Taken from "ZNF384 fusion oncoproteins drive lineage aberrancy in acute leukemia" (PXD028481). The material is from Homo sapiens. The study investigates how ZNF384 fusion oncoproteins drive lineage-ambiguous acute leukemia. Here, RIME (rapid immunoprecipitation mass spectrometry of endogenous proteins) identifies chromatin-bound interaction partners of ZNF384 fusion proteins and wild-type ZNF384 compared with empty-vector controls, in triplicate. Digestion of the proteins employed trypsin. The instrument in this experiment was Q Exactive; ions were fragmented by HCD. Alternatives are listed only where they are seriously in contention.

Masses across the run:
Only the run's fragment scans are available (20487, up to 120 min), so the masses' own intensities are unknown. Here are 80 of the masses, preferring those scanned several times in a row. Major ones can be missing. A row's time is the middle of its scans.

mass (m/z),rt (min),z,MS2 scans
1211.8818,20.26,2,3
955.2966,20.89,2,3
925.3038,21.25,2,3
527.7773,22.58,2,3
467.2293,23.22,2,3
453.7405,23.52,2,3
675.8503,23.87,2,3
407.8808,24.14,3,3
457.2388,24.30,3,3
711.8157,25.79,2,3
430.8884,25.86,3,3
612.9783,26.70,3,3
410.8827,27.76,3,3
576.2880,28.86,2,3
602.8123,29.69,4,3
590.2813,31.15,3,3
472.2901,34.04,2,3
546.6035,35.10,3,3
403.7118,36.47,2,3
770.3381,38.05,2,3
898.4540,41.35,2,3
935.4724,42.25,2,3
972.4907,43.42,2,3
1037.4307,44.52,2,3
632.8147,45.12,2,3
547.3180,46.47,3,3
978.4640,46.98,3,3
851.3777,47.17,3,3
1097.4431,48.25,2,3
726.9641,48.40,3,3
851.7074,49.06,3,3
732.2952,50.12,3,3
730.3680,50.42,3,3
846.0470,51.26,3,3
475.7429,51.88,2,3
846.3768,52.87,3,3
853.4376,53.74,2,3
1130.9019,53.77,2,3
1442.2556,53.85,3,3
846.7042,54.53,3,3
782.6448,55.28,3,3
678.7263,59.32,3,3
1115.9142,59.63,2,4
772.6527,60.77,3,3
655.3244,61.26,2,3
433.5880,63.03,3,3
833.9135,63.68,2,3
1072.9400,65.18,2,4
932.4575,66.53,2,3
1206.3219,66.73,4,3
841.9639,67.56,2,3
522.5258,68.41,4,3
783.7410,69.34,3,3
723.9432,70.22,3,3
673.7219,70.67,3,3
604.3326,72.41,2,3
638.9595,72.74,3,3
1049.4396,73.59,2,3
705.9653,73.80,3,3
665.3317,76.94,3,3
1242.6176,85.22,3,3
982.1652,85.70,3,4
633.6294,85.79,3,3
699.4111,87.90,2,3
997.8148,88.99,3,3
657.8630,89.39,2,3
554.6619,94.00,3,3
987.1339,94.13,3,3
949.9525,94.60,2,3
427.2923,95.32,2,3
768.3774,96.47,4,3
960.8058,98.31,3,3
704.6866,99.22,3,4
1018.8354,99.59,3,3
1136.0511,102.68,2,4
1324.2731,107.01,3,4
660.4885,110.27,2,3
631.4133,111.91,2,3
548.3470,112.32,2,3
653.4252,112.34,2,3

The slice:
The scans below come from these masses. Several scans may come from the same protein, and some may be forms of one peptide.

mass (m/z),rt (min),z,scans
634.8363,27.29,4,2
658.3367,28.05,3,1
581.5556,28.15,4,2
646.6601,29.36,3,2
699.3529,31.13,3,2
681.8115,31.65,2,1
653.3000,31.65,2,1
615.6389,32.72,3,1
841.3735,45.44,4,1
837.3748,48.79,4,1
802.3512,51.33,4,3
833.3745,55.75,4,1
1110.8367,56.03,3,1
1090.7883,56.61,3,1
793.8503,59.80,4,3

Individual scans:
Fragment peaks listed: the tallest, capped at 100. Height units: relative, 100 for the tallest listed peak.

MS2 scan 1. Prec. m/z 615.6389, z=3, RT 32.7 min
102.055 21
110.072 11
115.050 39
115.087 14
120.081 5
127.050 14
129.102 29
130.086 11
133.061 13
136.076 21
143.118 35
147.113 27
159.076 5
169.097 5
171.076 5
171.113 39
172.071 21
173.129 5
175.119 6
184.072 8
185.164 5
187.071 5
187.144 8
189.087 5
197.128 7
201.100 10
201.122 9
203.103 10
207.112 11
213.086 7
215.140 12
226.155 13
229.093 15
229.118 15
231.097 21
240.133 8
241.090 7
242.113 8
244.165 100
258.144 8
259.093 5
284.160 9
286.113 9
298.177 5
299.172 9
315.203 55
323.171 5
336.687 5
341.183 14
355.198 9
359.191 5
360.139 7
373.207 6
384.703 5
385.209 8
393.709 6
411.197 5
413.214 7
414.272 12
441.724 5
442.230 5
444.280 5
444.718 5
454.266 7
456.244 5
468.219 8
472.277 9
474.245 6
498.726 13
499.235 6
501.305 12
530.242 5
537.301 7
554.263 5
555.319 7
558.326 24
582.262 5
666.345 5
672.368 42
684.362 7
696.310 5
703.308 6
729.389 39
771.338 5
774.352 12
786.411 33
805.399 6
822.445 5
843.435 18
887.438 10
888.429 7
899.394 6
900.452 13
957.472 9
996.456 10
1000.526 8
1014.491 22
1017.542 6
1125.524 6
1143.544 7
Proposed sequence: VASTLTEEGGGGGGGGGSVAPK - confident
Peak annotations:
y2 244.17
y3 315.20
y8 672.37
b2 171.11
int(GG) 115.05
y9 729.39
a2 143.12
y10 786.41
y1-H2O 129.10
y1 147.11
y6 558.33
y14 1014.49
int(TE) 231.10
imm(E) 102.06
int(GGG) 172.07
y11 843.44
int(GGGG) 229.09
b4-H2O 341.18
y12 900.45
y2-H2O 226.16
y5 501.31
y4 414.27
int(TL) 215.14
y1-NH3 130.09
int(TE-CO) 203.10
y13 957.47
y7-H2O 2+ 299.17
int(SVAP) 355.20
b5 472.28
b3 258.14
b3-H2O 240.13
int(TL-CO) 187.14
y15 1143.54
b9 888.43
b7-H2O 684.36
b6-H2O 555.32
int(TL-H2O) 197.13
int(TEE) 360.14
y11-H2O 2+ 413.21
int(TE-H2O) 213.09
b5-H2O 454.27
int(ASTL) 373.21
y15-H2O 1125.52
y10 2+ 393.71
y14-NH3 2+ 499.24
a5 444.28
int(EG) 187.07
int(AP) 169.10
int(ST) 189.09
int(EE) 259.09
b4 359.19
y3-NH3 298.18
int(AS) 159.08
y12-H2O 2+ isotope 442.23
int(ST-H2O) 171.08
y8 2+ 336.69
y12-H2O 2+ 441.72
y10-H2O 2+ 384.70

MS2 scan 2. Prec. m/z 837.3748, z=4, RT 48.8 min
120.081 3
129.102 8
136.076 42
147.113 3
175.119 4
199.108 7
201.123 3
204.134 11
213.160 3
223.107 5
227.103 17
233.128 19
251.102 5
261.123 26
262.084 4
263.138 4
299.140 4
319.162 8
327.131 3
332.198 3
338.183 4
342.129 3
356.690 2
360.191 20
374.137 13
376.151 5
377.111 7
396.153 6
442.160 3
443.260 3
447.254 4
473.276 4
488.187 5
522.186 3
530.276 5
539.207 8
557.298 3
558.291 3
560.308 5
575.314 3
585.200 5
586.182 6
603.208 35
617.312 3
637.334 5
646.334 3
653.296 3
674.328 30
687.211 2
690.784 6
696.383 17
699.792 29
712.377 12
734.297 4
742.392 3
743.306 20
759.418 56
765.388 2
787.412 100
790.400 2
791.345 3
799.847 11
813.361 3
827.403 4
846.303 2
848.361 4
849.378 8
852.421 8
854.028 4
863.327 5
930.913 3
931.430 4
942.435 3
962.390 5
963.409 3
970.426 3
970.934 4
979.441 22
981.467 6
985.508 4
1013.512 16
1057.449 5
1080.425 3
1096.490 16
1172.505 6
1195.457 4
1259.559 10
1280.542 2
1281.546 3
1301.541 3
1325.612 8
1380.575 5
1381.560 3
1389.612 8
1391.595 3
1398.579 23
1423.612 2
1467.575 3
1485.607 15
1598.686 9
Proposed sequence: RMLESGLPEM(ox)NDPYVLSPEDDDDHQKDGK - confident
Peak annotations:
b7 787.41
a7 759.42
imm(Y) 136.08
int(PEM(ox)ND) 603.21
b6 674.33
y12 2+ 699.79
int(PY) 261.12
y12 1398.58
y17 2+ 979.44
int(PYV) 360.19
y13 2+ 743.31
int(PY-CO) 233.13
int(PE) 227.10
b9 1013.51
y13 1485.61
int(PEM(ox)) 374.14
y6 712.38
y14 2+ 799.85
y2 204.13
y14 1598.69
b12-CH4SO 1325.61
y1-H2O 129.10
b12 1389.61
y15 2+ 849.38
y3 319.16
int(M(ox)ND) 377.11
int(PE-CO) 199.11
y12-H2O 2+ 690.78
int(PYVLS) 560.31
b4 530.28
int(DPY) 376.15
y12-H2O 1380.58
y9 1057.45
int(PYVL) 473.28
y4 447.25
y17-NH3 2+ 970.93
y22 3+ 854.03
y7 827.40
a9 985.51
y13-H2O 2+ 734.30
b16 2+ 931.43
int(YV) 263.14
int(M(ox)N) 262.08
y1 147.11
y8 942.44
b5 617.31
y16 2+ 930.91
y5-NH3 558.29
a6 646.33
y14-NH3 2+ 791.35
y12-NH3 1381.56
b3 2+ 201.12
y5 575.31
y17 3+ 653.30
int(PED) 342.13
y5-H2O 557.30
int(VL) 213.16
int(NDP) 327.13
y17-H2O 2+ 970.43
y6 2+ 356.69
y22 2+ 1280.54
int(PEDDDD) 687.21
Likely co-fragmented peptide: YSYYDESQGEIYR, 2+, precursor 836.86. Ions: y1 175.12, b2 251.10, y2 338.18, y5 637.33, y6 765.39, y7 852.42, y8 981.47, y9 1096.49, y10 1259.56

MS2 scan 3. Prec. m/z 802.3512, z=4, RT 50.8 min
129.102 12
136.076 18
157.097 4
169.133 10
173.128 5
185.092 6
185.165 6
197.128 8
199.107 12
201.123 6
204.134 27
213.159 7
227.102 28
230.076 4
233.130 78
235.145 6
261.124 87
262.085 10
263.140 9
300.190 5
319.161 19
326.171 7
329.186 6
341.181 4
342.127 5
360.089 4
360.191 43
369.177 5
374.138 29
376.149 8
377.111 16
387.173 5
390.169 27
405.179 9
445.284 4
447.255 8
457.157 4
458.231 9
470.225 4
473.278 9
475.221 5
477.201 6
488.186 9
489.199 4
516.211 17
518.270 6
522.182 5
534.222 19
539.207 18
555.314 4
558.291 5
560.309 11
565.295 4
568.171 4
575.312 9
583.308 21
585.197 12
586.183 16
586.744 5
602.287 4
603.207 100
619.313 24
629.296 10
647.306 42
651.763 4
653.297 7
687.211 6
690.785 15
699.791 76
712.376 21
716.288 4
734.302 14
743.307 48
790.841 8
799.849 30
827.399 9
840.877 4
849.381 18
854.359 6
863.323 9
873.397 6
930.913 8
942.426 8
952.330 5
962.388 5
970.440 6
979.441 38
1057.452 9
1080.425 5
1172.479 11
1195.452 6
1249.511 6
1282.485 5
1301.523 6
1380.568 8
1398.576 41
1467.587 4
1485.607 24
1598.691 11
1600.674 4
Relative to scan 2, this peptide measures about 140.09 Da lighter. Shared peaks include that scan's y13, y13 2+, y14, y14 2+, y15 2+, y16 2+, y17 2+ and y17 3+. Shifted by that mass: that scan's b6 to 534.22 (b5 here), b7 to 647.31 (b6 here), b9 to 873.40 (b8 here), b12 to 1249.51 (b11 here).
Proposed sequence: M(ox)LESGLPEM(ox)NDPYVLSPEDDDDHQKDGK - confident
Peak annotations:
int(PEM(ox)ND) 603.21
b2 261.12
a2 233.13
y12 2+ 699.79
y13 2+ 743.31
int(PYV) 360.19
b6 647.31
y12 1398.58
y17 2+ 979.44
y14 2+ 799.85
int(PEM(ox)) 374.14
int(PE) 227.10
y2 204.13
b3 390.17
a6 619.31
y13 1485.61
b6-CH4SO 583.31
y6 712.38
y3 319.16
b5 534.22
y15 2+ 849.38
imm(Y) 136.08
b5-H2O 516.21
int(M(ox)ND) 377.11
y12-H2O 2+ 690.79
y13-H2O 2+ 734.30
y1-H2O 129.10
int(PE-CO) 199.11
int(PYVLS) 560.31
y10 1172.48
y14 1598.69
b6-H2O 629.30
int(M(ox)N) 262.09
y9 1057.45
y7 827.40
int(PYVL) 473.28
int(YV) 263.14
y5 575.31
b2-CH4SO 197.13
y16 2+ 930.91
y14-H2O 2+ 790.84
int(DPY) 376.15
y4 447.26
b24 2+ 1380.57
y8 942.43
y17 3+ 653.30
b3-CH4SO 326.17
int(VL) 213.16
int(YV-CO) 235.15
y17-H2O 2+ 970.44
b11 1249.51
y11 1301.52
int(PEDDDD) 687.21
b8 873.40
int(VL-CO) 185.17
int(SP) 185.09
b4 477.20
int(LS) 201.12
int(LS-CO) 173.13
int(DPYV) 475.22
int(PED) 342.13
int(VLS) 300.19
y5-NH3 558.29
y10 2+ 586.74
int(SP-CO) 157.10
y13-H2O 1467.59
y15-NH3 2+ 840.88
int(ND) 230.08
int(PEDD) 457.16
b5-CH4SO 470.23

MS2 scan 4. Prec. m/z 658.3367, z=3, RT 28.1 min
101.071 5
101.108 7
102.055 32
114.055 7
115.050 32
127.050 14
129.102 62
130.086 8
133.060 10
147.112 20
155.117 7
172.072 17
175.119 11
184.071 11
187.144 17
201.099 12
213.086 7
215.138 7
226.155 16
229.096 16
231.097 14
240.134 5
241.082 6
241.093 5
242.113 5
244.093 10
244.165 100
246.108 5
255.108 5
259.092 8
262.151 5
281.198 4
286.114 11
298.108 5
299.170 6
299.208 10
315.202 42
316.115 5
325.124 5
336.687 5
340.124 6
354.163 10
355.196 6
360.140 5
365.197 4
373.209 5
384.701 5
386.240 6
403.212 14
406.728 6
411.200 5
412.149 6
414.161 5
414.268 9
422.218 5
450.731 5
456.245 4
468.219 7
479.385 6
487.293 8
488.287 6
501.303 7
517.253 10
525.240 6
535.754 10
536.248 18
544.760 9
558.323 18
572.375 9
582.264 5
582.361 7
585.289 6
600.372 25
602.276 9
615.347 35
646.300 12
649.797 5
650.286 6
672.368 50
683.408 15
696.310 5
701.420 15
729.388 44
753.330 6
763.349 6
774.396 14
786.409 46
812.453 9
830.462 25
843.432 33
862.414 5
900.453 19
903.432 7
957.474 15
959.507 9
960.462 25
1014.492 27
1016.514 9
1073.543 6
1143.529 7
Relative to scan 1, the neutral mass is about 128.09 Da heavier. Recurring here: scan 1's y8 2+, y9, y10, y11, y12, y13, y14 and y15. Shifted by that mass: scan 1's b2 to 299.21 (b3 here), b3 to 386.24 (b4 here), b5 to 600.37 (b6 here).
Proposed sequence: KVASTLTEEGGGGGGGGGSVAPK - confident
Peak annotations:
y2 244.17
y1-H2O 129.10
y8 672.37
y10 786.41
y9 729.39
y3 315.20
y7 615.35
y11 843.43
imm(E) 102.06
int(GG) 115.05
y14 1014.49
b8 830.46
b6 600.37
y1 147.11
y12 900.45
y6 558.32
int(GGG) 172.07
int(TL-CO) 187.14
y2-H2O 226.16
b7-H2O 683.41
b7 701.42
y13 957.47
int(TE) 231.10
b3 299.21
int(EGG) 244.09
y4 414.27
b9 959.51
b8-H2O 812.45
a6 572.38
y1-NH3 130.09
int(EE) 259.09
y15 1143.53
y5 501.30
int(TL) 215.14
int(TE-H2O) 213.09
a1 101.11
b6-H2O 582.36
b4 386.24
b11 1073.54
b8-H2O 2+ 406.73
y7-H2O 2+ 299.17
int(EE-H2O) 241.08
int(SVAP) 355.20
b13-H2O 2+ 585.29
y8 2+ 336.69
y11 2+ 422.22
int(ASTL) 373.21
y12 2+ 450.73
y10-H2O 2+ 384.70
int(EEG) 316.12
int(TEE) 360.14
y9 2+ 365.20
b3-H2O 281.20

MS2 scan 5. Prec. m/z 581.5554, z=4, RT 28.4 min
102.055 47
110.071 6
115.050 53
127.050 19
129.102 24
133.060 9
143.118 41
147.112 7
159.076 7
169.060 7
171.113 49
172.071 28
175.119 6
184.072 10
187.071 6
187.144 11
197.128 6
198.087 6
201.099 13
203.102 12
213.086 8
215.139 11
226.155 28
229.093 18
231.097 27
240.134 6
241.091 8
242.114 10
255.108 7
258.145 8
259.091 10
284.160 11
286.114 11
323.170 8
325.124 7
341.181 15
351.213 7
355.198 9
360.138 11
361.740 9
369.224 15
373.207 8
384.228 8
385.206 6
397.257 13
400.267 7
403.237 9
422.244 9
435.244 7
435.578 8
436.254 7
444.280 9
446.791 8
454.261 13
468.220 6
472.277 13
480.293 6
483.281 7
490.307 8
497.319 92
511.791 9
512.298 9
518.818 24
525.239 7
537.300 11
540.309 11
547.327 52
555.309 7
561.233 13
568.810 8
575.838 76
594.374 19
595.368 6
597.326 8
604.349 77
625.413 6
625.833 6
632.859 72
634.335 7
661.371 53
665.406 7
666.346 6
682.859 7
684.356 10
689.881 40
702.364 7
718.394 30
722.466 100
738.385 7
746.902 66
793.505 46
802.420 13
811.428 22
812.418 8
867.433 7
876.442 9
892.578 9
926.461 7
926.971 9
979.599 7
Proposed sequence: none found

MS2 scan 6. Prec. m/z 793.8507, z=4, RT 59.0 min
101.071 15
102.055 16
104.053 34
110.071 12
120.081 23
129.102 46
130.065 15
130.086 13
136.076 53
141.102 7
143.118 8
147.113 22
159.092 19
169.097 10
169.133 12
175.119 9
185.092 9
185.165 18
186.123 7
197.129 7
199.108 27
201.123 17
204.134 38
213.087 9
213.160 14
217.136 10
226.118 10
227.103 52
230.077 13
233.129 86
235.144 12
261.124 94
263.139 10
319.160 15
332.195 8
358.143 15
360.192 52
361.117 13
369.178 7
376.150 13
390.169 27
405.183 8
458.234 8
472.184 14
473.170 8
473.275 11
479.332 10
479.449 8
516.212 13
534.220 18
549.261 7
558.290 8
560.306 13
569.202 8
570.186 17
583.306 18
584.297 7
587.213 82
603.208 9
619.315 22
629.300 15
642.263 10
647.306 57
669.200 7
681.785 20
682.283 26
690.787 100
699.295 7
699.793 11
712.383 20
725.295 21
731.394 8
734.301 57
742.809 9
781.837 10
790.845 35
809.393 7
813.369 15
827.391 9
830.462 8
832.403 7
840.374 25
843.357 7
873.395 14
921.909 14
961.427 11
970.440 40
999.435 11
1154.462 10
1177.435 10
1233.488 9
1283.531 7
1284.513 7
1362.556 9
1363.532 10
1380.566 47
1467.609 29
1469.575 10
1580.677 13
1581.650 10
Proposed sequence: M(ox)LESGLPEMNDPYVLSPEDDDD(-h2o)HQKDGK - unlikely / M(ox)LESGLPEMNDPYVLSPEDD(-h2o)DDHQKDGK - unlikely / M(ox)LESGLPEMNDPYVLSPED(-h2o)DDDHQKDGK - unlikely / M(ox)LESGLPEMNDPYVLSPEDDD(-h2o)DHQKDGK - unlikely
The peaks do not settle the modification site.
Peak annotations for the leading candidate:
y12 2+ 690.79
b2 261.12
a2 233.13
int(PEMND) 587.21
y13 2+ 734.30
b6 647.31
imm(Y) 136.08
int(PE) 227.10
int(PYV) 360.19
y12 1380.57
y1-H2O 129.10
y17 2+ 970.44
y2 204.13
y14 2+ 790.85
imm(M) 104.05
y13 1467.61
int(PE-CO) 199.11
b3 390.17
y12-NH3 2+ 682.28
y15 2+ 840.37
y1 147.11
a6 619.32
y13-H2O 2+ 725.30
y12-H2O 2+ 681.79
y6 712.38
b5 534.22
b6-CH4SO 583.31
int(VL-CO) 185.17
int(LS) 201.12
imm(E) 102.06
imm(Q) 101.07
b6-H2O 629.30
y3 319.16
int(PEM) 358.14
y16 2+ 921.91
int(PEMN) 472.18
int(VL) 213.16
b8 873.40
int(PYVLS) 560.31
y14 1580.68
int(MND) 361.12
b5-H2O 516.21
int(DPY) 376.15
int(ND) 230.08
y1-NH3 130.09
int(YV-CO) 235.14
imm(H) 110.07
y17-H2O 2+ 961.43
int(PYVL) 473.28
y14-H2O 2+ 781.84
y11 2+ 642.26
int(YV) 263.14
y12-NH3 1363.53
y10 1154.46
int(SP) 185.09
int(DP) 213.09
b11 1233.49
y12-H2O 1362.56
y5-NH3 558.29
y2-H2O 186.12
y11 1283.53
b2-CH4SO 197.13
y7 809.39
int(PEDDDD(-h2o)) 669.20

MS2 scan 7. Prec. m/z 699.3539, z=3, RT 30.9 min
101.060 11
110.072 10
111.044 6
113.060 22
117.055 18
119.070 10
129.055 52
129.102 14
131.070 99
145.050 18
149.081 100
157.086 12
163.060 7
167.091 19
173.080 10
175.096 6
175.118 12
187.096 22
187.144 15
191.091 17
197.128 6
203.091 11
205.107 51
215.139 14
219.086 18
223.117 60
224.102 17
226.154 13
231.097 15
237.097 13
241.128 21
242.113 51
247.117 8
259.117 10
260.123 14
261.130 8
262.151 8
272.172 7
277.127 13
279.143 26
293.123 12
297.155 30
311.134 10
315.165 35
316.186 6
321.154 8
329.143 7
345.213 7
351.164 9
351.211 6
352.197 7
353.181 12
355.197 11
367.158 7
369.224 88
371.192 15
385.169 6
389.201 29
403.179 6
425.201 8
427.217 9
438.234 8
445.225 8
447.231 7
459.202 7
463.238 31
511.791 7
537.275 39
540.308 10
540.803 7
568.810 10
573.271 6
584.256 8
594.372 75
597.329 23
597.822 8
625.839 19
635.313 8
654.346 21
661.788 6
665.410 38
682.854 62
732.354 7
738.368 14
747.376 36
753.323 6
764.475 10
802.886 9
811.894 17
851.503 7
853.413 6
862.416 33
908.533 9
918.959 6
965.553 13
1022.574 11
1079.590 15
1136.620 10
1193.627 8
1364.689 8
Proposed sequence: ASTLTEEGGGGGGGGGSVAPKPPR - confident
Peak annotations:
y3 369.22
y5 594.37
y17 2+ 682.85
b3-H2O 242.11
y6 665.41
y18 2+ 747.38
int(GSVA) 315.17
y20 2+ 862.42
y14 2+ 597.33
y16 2+ 654.35
y15 2+ 625.84
y19 2+ 811.89
y12 1079.59
y18-H2O 2+ 738.37
b3 260.12
y10 965.55
y1 175.12
b4-H2O 355.20
y11 1022.57
y7 764.48
y13 1136.62
y13 2+ 568.81
y12 2+ 540.31
y9 908.53
y19-H2O 2+ 802.89
y17 1364.69
y14 1193.63
y2 272.17
b7 732.35
y8 851.50
y3-NH3 352.20
y11 2+ 511.79
int(TLT) 316.19
y3-H2O 351.21
y20-H2O 2+ 853.41
y21 2+ 918.96

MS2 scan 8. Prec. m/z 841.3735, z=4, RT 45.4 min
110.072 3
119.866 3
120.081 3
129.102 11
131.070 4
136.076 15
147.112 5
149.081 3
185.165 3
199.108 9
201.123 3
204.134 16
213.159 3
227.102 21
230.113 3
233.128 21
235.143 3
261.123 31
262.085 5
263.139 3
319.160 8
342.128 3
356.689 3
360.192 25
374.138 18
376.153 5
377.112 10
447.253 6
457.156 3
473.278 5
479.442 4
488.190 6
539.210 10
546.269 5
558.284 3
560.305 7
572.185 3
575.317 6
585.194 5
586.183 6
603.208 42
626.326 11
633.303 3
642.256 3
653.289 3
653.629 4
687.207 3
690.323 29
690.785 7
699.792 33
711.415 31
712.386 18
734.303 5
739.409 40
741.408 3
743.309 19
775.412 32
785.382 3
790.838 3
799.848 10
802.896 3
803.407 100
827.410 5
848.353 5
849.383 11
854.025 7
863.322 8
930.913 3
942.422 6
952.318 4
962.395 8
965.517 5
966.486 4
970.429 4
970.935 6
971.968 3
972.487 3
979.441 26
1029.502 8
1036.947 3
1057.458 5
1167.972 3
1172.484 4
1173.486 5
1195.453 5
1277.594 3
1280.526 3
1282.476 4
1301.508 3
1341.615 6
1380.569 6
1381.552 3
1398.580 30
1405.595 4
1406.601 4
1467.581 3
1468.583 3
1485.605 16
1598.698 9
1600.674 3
Relative to scan 2, this peptide measures about 15.99 Da heavier. Recurring here: scan 2's y14, y14 2+, y15 2+, y16 2+, y17 2+, y17 3+, y22 2+ and y22 3+. Moved by the same mass: scan 2's b4 to 546.27, b5 to 633.30, b6 to 690.32, b7 to 803.41, b9 to 1029.50.
Proposed sequence: RM(ox)LESGLPEM(ox)NDPYVLSPEDDDDHQKDGK - confident
Peak annotations:
b7 803.41
int(PEM(ox)ND) 603.21
b7-CH4SO 739.41
y12 2+ 699.79
a7 775.41
int(PY) 261.12
y12 1398.58
b6 690.32
y17 2+ 979.44
int(PYV) 360.19
int(PE) 227.10
int(PY-CO) 233.13
y13 2+ 743.31
y6 712.39
int(PEM(ox)) 374.14
y13 1485.61
y2 204.13
imm(Y) 136.08
b6-CH4SO 626.33
y15 2+ 849.38
y1-H2O 129.10
int(M(ox)ND) 377.11
y14 2+ 799.85
y14 1598.70
int(PE-CO) 199.11
b9 1029.50
y3 319.16
int(PYVLS) 560.31
y12-H2O 2+ 690.79
y22 3+ 854.03
y4 447.25
b12-CH4SO 1341.62
y5 575.32
y17-NH3 2+ 970.94
y12-H2O 1380.57
y8 942.42
y9 1057.46
y13-H2O 2+ 734.30
int(PYVL) 473.28
b4 546.27
y7 827.41
y1 147.11
int(M(ox)N) 262.09
y10 isotope 1173.49
y10 1172.48
b12 isotope 1406.60
y17-H2O 2+ 970.43
y17 3+ isotope 653.63
b12 1405.60
y13-NH3 1468.58
y11 1301.51
y13-H2O 1467.58
int(LS) 201.12
y16 2+ 930.91
imm(H) 110.07
y12-NH3 1381.55
int(VL-CO) 185.17
y14-H2O 2+ 790.84
y5-NH3 558.28
y6 2+ 356.69
int(YV-CO) 235.14
y17 3+ 653.29
int(VL) 213.16
int(PEDDDD) 687.21
int(PEDDD) 572.19
y22 2+ 1280.53
y18 2+ 1036.95
y11-H2O 2+ 642.26
int(YV) 263.14
int(PEDD) 457.16
int(PED) 342.13
b5 633.30

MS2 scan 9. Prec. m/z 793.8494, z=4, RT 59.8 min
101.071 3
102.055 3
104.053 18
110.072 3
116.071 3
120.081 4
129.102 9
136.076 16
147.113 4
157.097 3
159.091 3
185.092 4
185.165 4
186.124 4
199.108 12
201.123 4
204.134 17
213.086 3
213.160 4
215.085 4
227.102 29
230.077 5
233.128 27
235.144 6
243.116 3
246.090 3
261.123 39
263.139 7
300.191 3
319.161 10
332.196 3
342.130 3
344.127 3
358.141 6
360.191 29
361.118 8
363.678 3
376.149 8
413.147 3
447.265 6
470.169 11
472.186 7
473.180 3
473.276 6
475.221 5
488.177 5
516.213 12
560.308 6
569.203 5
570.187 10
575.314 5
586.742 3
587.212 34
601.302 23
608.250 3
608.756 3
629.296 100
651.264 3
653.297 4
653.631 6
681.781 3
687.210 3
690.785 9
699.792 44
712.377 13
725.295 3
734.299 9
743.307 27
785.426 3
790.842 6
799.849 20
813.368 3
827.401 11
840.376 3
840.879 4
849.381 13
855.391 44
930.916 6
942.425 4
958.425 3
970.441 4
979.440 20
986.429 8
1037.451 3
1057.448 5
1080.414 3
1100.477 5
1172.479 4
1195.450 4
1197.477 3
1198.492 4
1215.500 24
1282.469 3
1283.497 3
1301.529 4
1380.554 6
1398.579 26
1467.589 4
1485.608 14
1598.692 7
Against scan 3, the neutral mass is about 34.01 Da lighter. Recurring here: that scan's y13, y13 2+, y14, y14 2+, y15 2+, y16 2+, y17 2+ and y17 3+. Shifted by that mass: scan 3's b11 to 1215.50.
Proposed sequence: M(ox)LE(-h2o)SGLPEMNDPYVLSPEDDDDHQKDGK - likely / M(ox)LES(-h2o)GLPEMNDPYVLSPEDDDDHQKDGK - unlikely / M(ox)LESGLPE(-h2o)MNDPYVLSPEDDDDHQKDGK - unlikely
The peaks do not settle the modification site.
Peak annotations for the leading candidate:
b6 629.30
y12 2+ 699.79
b8 855.39
b2 261.12
int(PEMND) 587.21
int(PE) 227.10
int(PYV) 360.19
a2 233.13
y13 2+ 743.31
y12 1398.58
b11 1215.50
a6 601.30
y17 2+ 979.44
y14 2+ 799.85
imm(M) 104.05
y2 204.13
imm(Y) 136.08
y13 1485.61
y6 712.38
y15 2+ 849.38
int(PE-CO) 199.11
b5 516.21
y7 827.40
y3 319.16
y1-H2O 129.10
y12-H2O 2+ 690.79
y13-H2O 2+ 734.30
b9 986.43
int(MND) 361.12
int(DPY) 376.15
int(PEMN) 472.19
y14 1598.69
int(YV) 263.14
y14-H2O 2+ 790.84
y16 2+ 930.92
y17 3+ isotope 653.63
int(PEM) 358.14
int(PYVLS) 560.31
int(PYVL) 473.28
y12-H2O 1380.55
int(YV-CO) 235.14
y9 1057.45
y5 575.31
b10 1100.48
int(ND) 230.08
int(DPYV) 475.22
y17 3+ 653.30
y17-H2O 2+ 970.44
int(SP) 185.09
y1 147.11
y8 942.43
y2-H2O 186.12
int(LS) 201.12
y10 1172.48
y13-H2O 1467.59
int(VL) 213.16
int(VL-CO) 185.17
y11 1301.53
y15-NH3 2+ 840.88
b11-H2O 1197.48
int(PED) 342.13
imm(H) 110.07
int(MN) 246.09
int(SP-CO) 157.10
int(VLS) 300.19
int(PEDDDD) 687.21
int(DP) 213.09
imm(E) 102.06
y10 2+ 586.74
y15-H2O 2+ 840.38
y11 2+ 651.26
imm(Q) 101.07
b2-H2O 243.12

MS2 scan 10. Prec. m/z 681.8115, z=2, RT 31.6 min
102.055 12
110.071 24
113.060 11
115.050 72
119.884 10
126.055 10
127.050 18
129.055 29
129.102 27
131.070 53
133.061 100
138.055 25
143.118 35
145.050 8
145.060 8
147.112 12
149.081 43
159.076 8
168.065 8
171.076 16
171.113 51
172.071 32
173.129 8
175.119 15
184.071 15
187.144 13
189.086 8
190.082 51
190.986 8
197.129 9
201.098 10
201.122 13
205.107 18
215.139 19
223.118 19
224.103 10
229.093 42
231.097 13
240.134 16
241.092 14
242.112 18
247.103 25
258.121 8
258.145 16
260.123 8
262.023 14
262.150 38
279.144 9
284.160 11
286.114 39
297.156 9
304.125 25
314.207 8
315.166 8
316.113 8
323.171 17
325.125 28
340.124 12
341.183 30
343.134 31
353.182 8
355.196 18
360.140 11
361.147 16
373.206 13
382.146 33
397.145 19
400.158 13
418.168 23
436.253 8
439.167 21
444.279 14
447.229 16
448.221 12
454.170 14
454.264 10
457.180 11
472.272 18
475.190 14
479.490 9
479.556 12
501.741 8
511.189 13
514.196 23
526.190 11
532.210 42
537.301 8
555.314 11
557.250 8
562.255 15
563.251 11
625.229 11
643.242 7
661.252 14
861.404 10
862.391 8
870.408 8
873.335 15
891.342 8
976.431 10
Relative to scan 1, the neutral mass is about 482.29 Da lighter. Shared peaks include that scan's b2, b3 and b5. Moved by the same mass: that scan's y8 to 190.08 (y3 here), y9 to 247.10 (y4 here), y10 to 304.13 (y5 here), y11 to 361.15 (y6 here), y12 to 418.17 (y7 here).
Proposed sequence: VASTLTEEGGGGGGGGG - confident
Peak annotations:
y2 133.06
y2-H2O 115.05
y3 190.08
b2 171.11
y4-H2O 229.09
y9 532.21
a2 143.12
y3-H2O 172.07
b4-H2O 341.18
y4 247.10
y5 304.13
y7 418.17
int(AST-H2O) 242.11
b5 472.27
y6 361.15
b3 258.15
b3-H2O 240.13
y12-H2O 873.34
a5 444.28
y8 475.19
y10 661.25
int(ASTL) 373.21
imm(E) 102.06
int(TEE) 360.14
b6-H2O 555.31
b5-H2O 454.26
y12 891.34
int(EEG) 316.11
int(AST) 260.12
y10-H2O 643.24

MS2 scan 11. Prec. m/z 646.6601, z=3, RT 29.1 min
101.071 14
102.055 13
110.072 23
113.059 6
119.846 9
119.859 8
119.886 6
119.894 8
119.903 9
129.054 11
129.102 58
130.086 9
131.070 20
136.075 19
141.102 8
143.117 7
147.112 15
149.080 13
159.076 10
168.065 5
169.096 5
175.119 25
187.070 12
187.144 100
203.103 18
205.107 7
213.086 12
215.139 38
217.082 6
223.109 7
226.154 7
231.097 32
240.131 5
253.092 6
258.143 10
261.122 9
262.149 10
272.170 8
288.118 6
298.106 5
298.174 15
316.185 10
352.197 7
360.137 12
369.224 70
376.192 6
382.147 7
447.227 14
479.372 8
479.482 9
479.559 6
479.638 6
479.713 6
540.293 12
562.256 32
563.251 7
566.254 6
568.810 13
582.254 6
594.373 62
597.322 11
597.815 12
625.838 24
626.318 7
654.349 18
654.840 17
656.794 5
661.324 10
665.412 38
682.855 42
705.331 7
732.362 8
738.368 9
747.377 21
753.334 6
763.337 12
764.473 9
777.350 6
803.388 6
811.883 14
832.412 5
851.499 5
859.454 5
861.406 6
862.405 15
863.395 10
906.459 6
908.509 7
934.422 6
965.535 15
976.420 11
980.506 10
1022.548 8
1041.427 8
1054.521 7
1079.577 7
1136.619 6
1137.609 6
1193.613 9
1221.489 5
Against scan 7, the neutral mass is about 158.08 Da lighter. Shared peaks include that scan's y13 2+, y14 2+, y15 2+, y16 2+, y17 2+, y18 2+, y19 2+ and y20 2+.
Proposed sequence: TLTEEGGGGGGGGGSVAPKPPR - confident
Peak annotations:
a2 187.14
y3 369.22
y5 594.37
y17 2+ 682.86
y6 665.41
b2 215.14
int(TE) 231.10
y1 175.12
y15 2+ 625.84
y18 2+ 747.38
y16 2+ 654.35
int(TE-CO) 203.10
y20 2+ 862.41
b3-H2O 298.17
y10 965.54
y19 2+ 811.88
imm(E) 102.06
y13 2+ 568.81
y12 2+ 540.29
int(TE-H2O) 213.09
int(TEE) 360.14
int(EG) 187.07
y14 2+ 597.32
int(EG-CO) 159.08
b3 316.19
int(SVA) 258.14
y7 764.47
y18-H2O 2+ 738.37
y2 272.17
int(AP-CO) 141.10
y3-NH3 352.20
int(PK) 226.15
y12 1079.58
y13 1136.62
y19-NH3 2+ 803.39
int(AP) 169.10
y8 851.50

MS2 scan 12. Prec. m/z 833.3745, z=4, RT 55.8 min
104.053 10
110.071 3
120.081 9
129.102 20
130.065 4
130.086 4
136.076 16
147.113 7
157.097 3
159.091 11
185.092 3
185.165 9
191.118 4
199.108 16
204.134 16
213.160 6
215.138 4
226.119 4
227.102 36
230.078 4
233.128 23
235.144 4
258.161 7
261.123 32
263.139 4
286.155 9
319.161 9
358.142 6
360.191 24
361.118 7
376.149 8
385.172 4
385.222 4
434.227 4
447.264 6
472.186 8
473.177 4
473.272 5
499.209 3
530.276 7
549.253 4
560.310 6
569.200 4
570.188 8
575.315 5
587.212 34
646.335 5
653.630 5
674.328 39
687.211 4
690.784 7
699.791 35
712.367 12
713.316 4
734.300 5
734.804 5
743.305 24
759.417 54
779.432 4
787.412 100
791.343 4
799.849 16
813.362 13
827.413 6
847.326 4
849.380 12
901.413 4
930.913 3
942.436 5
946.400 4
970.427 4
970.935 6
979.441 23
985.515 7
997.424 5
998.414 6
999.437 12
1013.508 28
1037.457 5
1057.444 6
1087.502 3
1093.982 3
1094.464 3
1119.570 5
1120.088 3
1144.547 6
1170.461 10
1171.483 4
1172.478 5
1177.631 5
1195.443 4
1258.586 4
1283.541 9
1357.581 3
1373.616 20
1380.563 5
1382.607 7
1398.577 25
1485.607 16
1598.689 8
Against scan 2, this peptide measures about 16.00 Da lighter. Recurring here: scan 2's y12 2+, y13, y13 2+, y14, y14 2+, y15 2+, y16 2+ and y17 2+. Moved by the same mass: scan 2's b12 to 1373.62.
Proposed sequence: RMLESGLPEMNDPYVLSPEDDDDHQKDGK - confident
Peak annotations:
b7 787.41
a7 759.42
b6 674.33
int(PE) 227.10
y12 2+ 699.79
int(PEMND) 587.21
int(PY) 261.12
b9 1013.51
y12 1398.58
y13 2+ 743.31
int(PYV) 360.19
int(PY-CO) 233.13
y17 2+ 979.44
b12 1373.62
y1-H2O 129.10
imm(Y) 136.08
y13 1485.61
y2 204.13
int(PE-CO) 199.11
y14 2+ 799.85
y15 2+ 849.38
y6 712.37
imm(M) 104.05
int(VL-CO) 185.17
y3 319.16
int(DPY) 376.15
y14 1598.69
int(PEMN) 472.19
int(MND) 361.12
y1 147.11
b4 530.28
a9 985.52
y12-H2O 2+ 690.78
y9 1057.44
int(VL) 213.16
int(PYVLS) 560.31
int(PEM) 358.14
b10 1144.55
y17-NH3 2+ 970.94
int(PYVL) 473.27
y5 575.32
y12-H2O 1380.56
y13-H2O 2+ 734.30
y13-H2O 2+ isotope 734.80
a6 646.34
y10 1172.48
y8 942.44
int(YV-CO) 235.14
y1-NH3 130.09
b11 1258.59
y17-H2O 2+ 970.43
int(YV) 263.14
y14-NH3 2+ 791.34
b8-NH3 2+ 434.23
int(PEDDDD) 687.21
int(ND) 230.08
y19 2+ 1093.98
y16 2+ 930.91
int(SP-CO) 157.10
y24 2+ 1357.58
imm(H) 110.07
int(SP) 185.09

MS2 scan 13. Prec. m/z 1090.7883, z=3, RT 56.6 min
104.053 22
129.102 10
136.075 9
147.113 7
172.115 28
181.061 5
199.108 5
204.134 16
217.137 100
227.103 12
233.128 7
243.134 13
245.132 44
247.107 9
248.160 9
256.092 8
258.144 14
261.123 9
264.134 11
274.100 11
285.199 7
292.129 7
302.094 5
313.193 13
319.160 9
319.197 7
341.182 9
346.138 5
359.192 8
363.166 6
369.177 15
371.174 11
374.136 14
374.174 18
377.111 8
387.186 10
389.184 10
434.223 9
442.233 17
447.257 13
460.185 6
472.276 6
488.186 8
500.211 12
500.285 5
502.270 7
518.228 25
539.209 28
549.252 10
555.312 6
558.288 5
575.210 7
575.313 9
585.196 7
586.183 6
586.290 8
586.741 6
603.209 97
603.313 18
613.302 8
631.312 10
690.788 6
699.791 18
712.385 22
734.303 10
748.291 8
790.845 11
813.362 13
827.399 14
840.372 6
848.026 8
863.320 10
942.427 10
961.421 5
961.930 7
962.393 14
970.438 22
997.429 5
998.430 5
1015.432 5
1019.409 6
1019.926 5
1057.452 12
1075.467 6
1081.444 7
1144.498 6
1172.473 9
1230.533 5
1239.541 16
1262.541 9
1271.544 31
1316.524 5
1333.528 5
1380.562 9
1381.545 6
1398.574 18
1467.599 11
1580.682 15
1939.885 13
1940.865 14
Against scan 3, this peptide measures about 63.97 Da heavier. The peaks in common include that scan's y5, y7, y8, y9, y10, y10 2+, y12 and y12 2+.
Proposed sequence: MLESGLPEM(ox)NDPYVLS(ph)PEDDDDHQKDGK - confident
Peak annotations:
a2 217.14
int(PEM(ox)ND) 603.21
b2 245.13
y22-H3PO4 2+ 1271.54
b5 518.23
y17-H3PO4 2+ 970.44
imm(M) 104.05
a6 603.31
y12 1398.57
b3 374.17
y12 2+ 699.79
y2 204.13
y14-H3PO4 1580.68
int(SGL) 258.14
int(PEM(ox)) 374.14
y16-NH3 2+ 962.39
y7 827.40
y4 447.26
int(LE) 243.13
int(PE) 227.10
y9 1057.45
b5-H2O 500.21
y13-H3PO4 1467.60
y14-H3PO4 2+ 790.85
int(ESG) 274.10
int(LESG) 387.19
y13-H3PO4 2+ 734.30
y8 942.43
b6 631.31
y1-H2O 129.10
y3 319.16
y10 1172.47
y5 575.31
y12-H2O 1380.56
imm(Y) 136.08
int(PY) 261.12
b6-H2O 613.30
int(M(ox)ND) 377.11
int(ESG-H2O) 256.09
y1 147.11
int(PY-CO) 233.13
y12-H2O 2+ 690.79
y12-NH3 1381.55
y10 2+ 586.74
y15-H3PO4 2+ 840.37
y5-NH3 558.29
int(PE-CO) 199.11

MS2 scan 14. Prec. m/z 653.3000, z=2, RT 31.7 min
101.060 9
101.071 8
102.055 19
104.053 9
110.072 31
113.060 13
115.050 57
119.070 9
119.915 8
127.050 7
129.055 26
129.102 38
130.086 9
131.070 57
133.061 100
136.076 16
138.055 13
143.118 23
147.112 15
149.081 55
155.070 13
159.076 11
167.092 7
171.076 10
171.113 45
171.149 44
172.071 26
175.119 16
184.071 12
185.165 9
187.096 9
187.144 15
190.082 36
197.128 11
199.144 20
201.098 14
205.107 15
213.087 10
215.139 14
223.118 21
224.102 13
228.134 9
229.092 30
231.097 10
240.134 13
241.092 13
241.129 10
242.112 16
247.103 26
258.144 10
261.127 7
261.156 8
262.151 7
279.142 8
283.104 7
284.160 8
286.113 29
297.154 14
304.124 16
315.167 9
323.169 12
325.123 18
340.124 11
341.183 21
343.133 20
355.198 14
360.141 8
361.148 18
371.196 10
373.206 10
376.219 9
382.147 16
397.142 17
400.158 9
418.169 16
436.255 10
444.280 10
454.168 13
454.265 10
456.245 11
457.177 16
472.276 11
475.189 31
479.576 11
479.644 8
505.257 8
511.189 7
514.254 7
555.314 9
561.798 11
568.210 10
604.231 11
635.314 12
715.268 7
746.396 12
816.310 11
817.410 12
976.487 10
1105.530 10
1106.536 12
Relative to scan 10, this peptide measures about 57.02 Da lighter. The peaks in common include scan 10's b5, y2, y3, y4, y5, y6, y7 and y8. Moved by the same mass: that scan's y10 to 604.23 (y9 here).
Proposed sequence: VASTLTEEGGGGGGGG - confident
Peak annotations:
y2 133.06
y2-H2O 115.05
b2 171.11
y3 190.08
y8 475.19
y4-H2O 229.09
y4 247.10
y3-H2O 172.07
a2 143.12
b4-H2O 341.18
imm(E) 102.06
y6 361.15
y7 418.17
y5 304.12
b3-H2O 240.13
b5 472.28
y9 604.23
y11-H2O 816.31
a5 444.28
int(ASTL) 373.21
b3 258.14
b5-H2O 454.27
b6-H2O 555.31
int(TEE) 360.14
y10-H2O 715.27

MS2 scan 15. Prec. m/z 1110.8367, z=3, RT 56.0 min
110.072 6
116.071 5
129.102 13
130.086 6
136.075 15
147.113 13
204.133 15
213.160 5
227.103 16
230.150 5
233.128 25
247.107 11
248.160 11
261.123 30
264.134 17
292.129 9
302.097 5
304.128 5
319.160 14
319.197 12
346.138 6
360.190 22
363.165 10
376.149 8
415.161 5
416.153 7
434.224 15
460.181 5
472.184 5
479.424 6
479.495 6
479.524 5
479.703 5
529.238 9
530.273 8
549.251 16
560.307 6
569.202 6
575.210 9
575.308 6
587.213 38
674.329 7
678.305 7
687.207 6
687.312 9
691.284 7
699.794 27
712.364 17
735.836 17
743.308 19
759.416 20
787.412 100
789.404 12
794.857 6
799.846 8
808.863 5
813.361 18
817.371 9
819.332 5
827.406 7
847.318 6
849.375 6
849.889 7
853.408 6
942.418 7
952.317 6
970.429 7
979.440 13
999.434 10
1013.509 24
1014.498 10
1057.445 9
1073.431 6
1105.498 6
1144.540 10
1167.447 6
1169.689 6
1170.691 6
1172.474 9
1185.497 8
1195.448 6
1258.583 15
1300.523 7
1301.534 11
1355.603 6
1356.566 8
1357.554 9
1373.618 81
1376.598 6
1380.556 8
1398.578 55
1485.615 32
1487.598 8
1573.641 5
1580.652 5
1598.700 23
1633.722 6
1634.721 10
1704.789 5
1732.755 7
Same neutral mass as scan 12, in a different charge state and at about the same time. Recurring here: scan 12's y12, y12 2+, y13, y13 2+, y14, y14 2+, y15 2+ and y17 2+.
Proposed sequence: RMLESGLPEMNDPYVLSPEDDDDHQKDGK - confident
Peak annotations:
b7 787.41
b12 1373.62
y12 1398.58
int(PEMND) 587.21
y13 1485.62
int(PY) 261.12
y12 2+ 699.79
int(PY-CO) 233.13
b9 1013.51
y14 1598.70
int(PYV) 360.19
a7 759.42
y13 2+ 743.31
y6 712.36
b13 2+ 735.84
int(PE) 227.10
b11 1258.58
imm(Y) 136.08
y2 204.13
b8-NH3 2+ 434.22
y3 319.16
y17 2+ 979.44
y1 147.11
y1-H2O 129.10
y11 1301.53
b14 isotope 1634.72
b10 1144.54
y9 2+ 529.24
y10 1172.47
b14 2+ 817.37
y9 1057.45
b12 2+ 687.31
b12-NH3 1356.57
y14 2+ 799.85
b4 530.27
y12-H2O 1380.56
int(DPY) 376.15
b12-H2O 2+ 678.31
y7 827.41
b6 674.33
y17-H2O 2+ 970.43
y12-NH3 2+ 691.28
y8 942.42
imm(H) 110.07
b14 1633.72
y5 575.31
y1-NH3 130.09
y15 2+ 849.38
int(PYVLS) 560.31
b12-H2O 1355.60
int(PEDDDD) 687.21
y14-H2O 1580.65
int(PEMN) 472.18
int(VL) 213.16
b14-NH3 2+ 808.86

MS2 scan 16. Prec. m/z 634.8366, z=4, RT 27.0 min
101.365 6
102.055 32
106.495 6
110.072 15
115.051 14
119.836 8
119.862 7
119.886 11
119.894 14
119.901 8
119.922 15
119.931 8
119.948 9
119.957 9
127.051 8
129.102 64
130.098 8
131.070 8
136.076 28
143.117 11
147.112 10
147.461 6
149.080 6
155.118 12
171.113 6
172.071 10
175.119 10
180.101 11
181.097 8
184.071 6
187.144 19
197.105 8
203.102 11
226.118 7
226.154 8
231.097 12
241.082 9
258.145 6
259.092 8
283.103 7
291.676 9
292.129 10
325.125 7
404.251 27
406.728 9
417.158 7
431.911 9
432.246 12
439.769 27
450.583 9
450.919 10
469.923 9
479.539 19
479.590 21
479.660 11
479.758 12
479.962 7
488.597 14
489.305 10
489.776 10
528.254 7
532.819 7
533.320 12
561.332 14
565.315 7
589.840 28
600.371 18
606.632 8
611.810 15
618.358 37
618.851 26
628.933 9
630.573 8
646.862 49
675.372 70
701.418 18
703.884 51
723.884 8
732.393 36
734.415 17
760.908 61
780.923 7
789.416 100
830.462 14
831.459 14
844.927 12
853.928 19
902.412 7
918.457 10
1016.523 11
Compared with scan 4, this peptide measures about 563.33 Da heavier. The peaks in common include scan 4's b6, b7 and b8. Shifted by that mass, divided by the ion's charge: scan 4's y8 2+ to 618.36 (y13 2+ here), y9 2+ to 646.86 (y14 2+ here), y11 2+ to 703.88 (y16 2+ here), y12 2+ to 732.39 (y17 2+ here).
Proposed sequence: KVASTLTEEGGGGGGGGGSVAPKPPRGR - confident
Peak annotations:
y19 2+ 789.42
y15 2+ 675.37
y18 2+ 760.91
y16 2+ 703.88
y14 2+ 646.86
y13 2+ 618.36
y17 2+ 732.39
imm(E) 102.06
y12 2+ 589.84
y7 2+ 404.25
y8 2+ 439.77
y20 2+ 853.93
b6 600.37
b7 701.42
int(GG) 115.05
b8 isotope 831.46
b8 830.46
y17 3+ 488.60
y11 2+ 561.33
y20-H2O 2+ 844.93
int(TE) 231.10
int(VA-CO) 143.12
b10 1016.52
int(TE-CO) 203.10
y21 2+ 918.46
y1 175.12
y15 3+ isotope 450.92
int(GGG) 172.07
y9 2+ 489.31
y15 3+ 450.58
int(EE-H2O) 241.08
b8-H2O 2+ 406.73
y5 2+ 291.68
int(EE) 259.09
int(PK) 226.15
y17-NH3 2+ 723.88
parent-NH3 4+ 630.57
y10 2+ 532.82
int(TEEG) 417.16
y5-NH3 565.32
int(VAS) 258.15
int(VA) 171.11

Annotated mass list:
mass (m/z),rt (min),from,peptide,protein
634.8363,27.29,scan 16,KVASTLTEEGGGGGGGGGSVAPKPPRGR,ZNF384
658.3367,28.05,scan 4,KVASTLTEEGGGGGGGGGSVAPK,ZNF384
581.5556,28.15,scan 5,unassigned,-
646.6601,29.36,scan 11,TLTEEGGGGGGGGGSVAPKPPR,ZNF384
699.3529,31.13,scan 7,ASTLTEEGGGGGGGGGSVAPKPPR,ZNF384
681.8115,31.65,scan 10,VASTLTEEGGGGGGGGG,ZNF384
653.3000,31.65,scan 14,VASTLTEEGGGGGGGG,ZNF384
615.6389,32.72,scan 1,VASTLTEEGGGGGGGGGSVAPK,ZNF384
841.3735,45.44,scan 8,RM(ox)LESGLPEM(ox)NDPYVLSPEDDDDHQKDGK,ZNF384
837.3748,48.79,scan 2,RMLESGLPEM(ox)NDPYVLSPEDDDDHQKDGK,ZNF384
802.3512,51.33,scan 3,M(ox)LESGLPEM(ox)NDPYVLSPEDDDDHQKDGK,ZNF384
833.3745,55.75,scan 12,RMLESGLPEMNDPYVLSPEDDDDHQKDGK,ZNF384
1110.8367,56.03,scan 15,RMLESGLPEMNDPYVLSPEDDDDHQKDGK,ZNF384
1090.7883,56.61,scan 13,MLESGLPEM(ox)NDPYVLS(ph)PEDDDDHQKDGK,ZNF384
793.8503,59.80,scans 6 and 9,M(ox)LE(-h2o)SGLPEMNDPYVLSPEDDDDHQKDGK (site uncertain),ZNF384

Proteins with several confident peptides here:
- Scans 1, 2, 3, 4, 6, 7, 8, 9, 10, 11, 12, 13, 14, 15 and 16: 9 peptides of Zinc finger protein 384 (ZNF384, Q8TF68). These scans cover residues 167-194 and 198-226 of its 577 residues.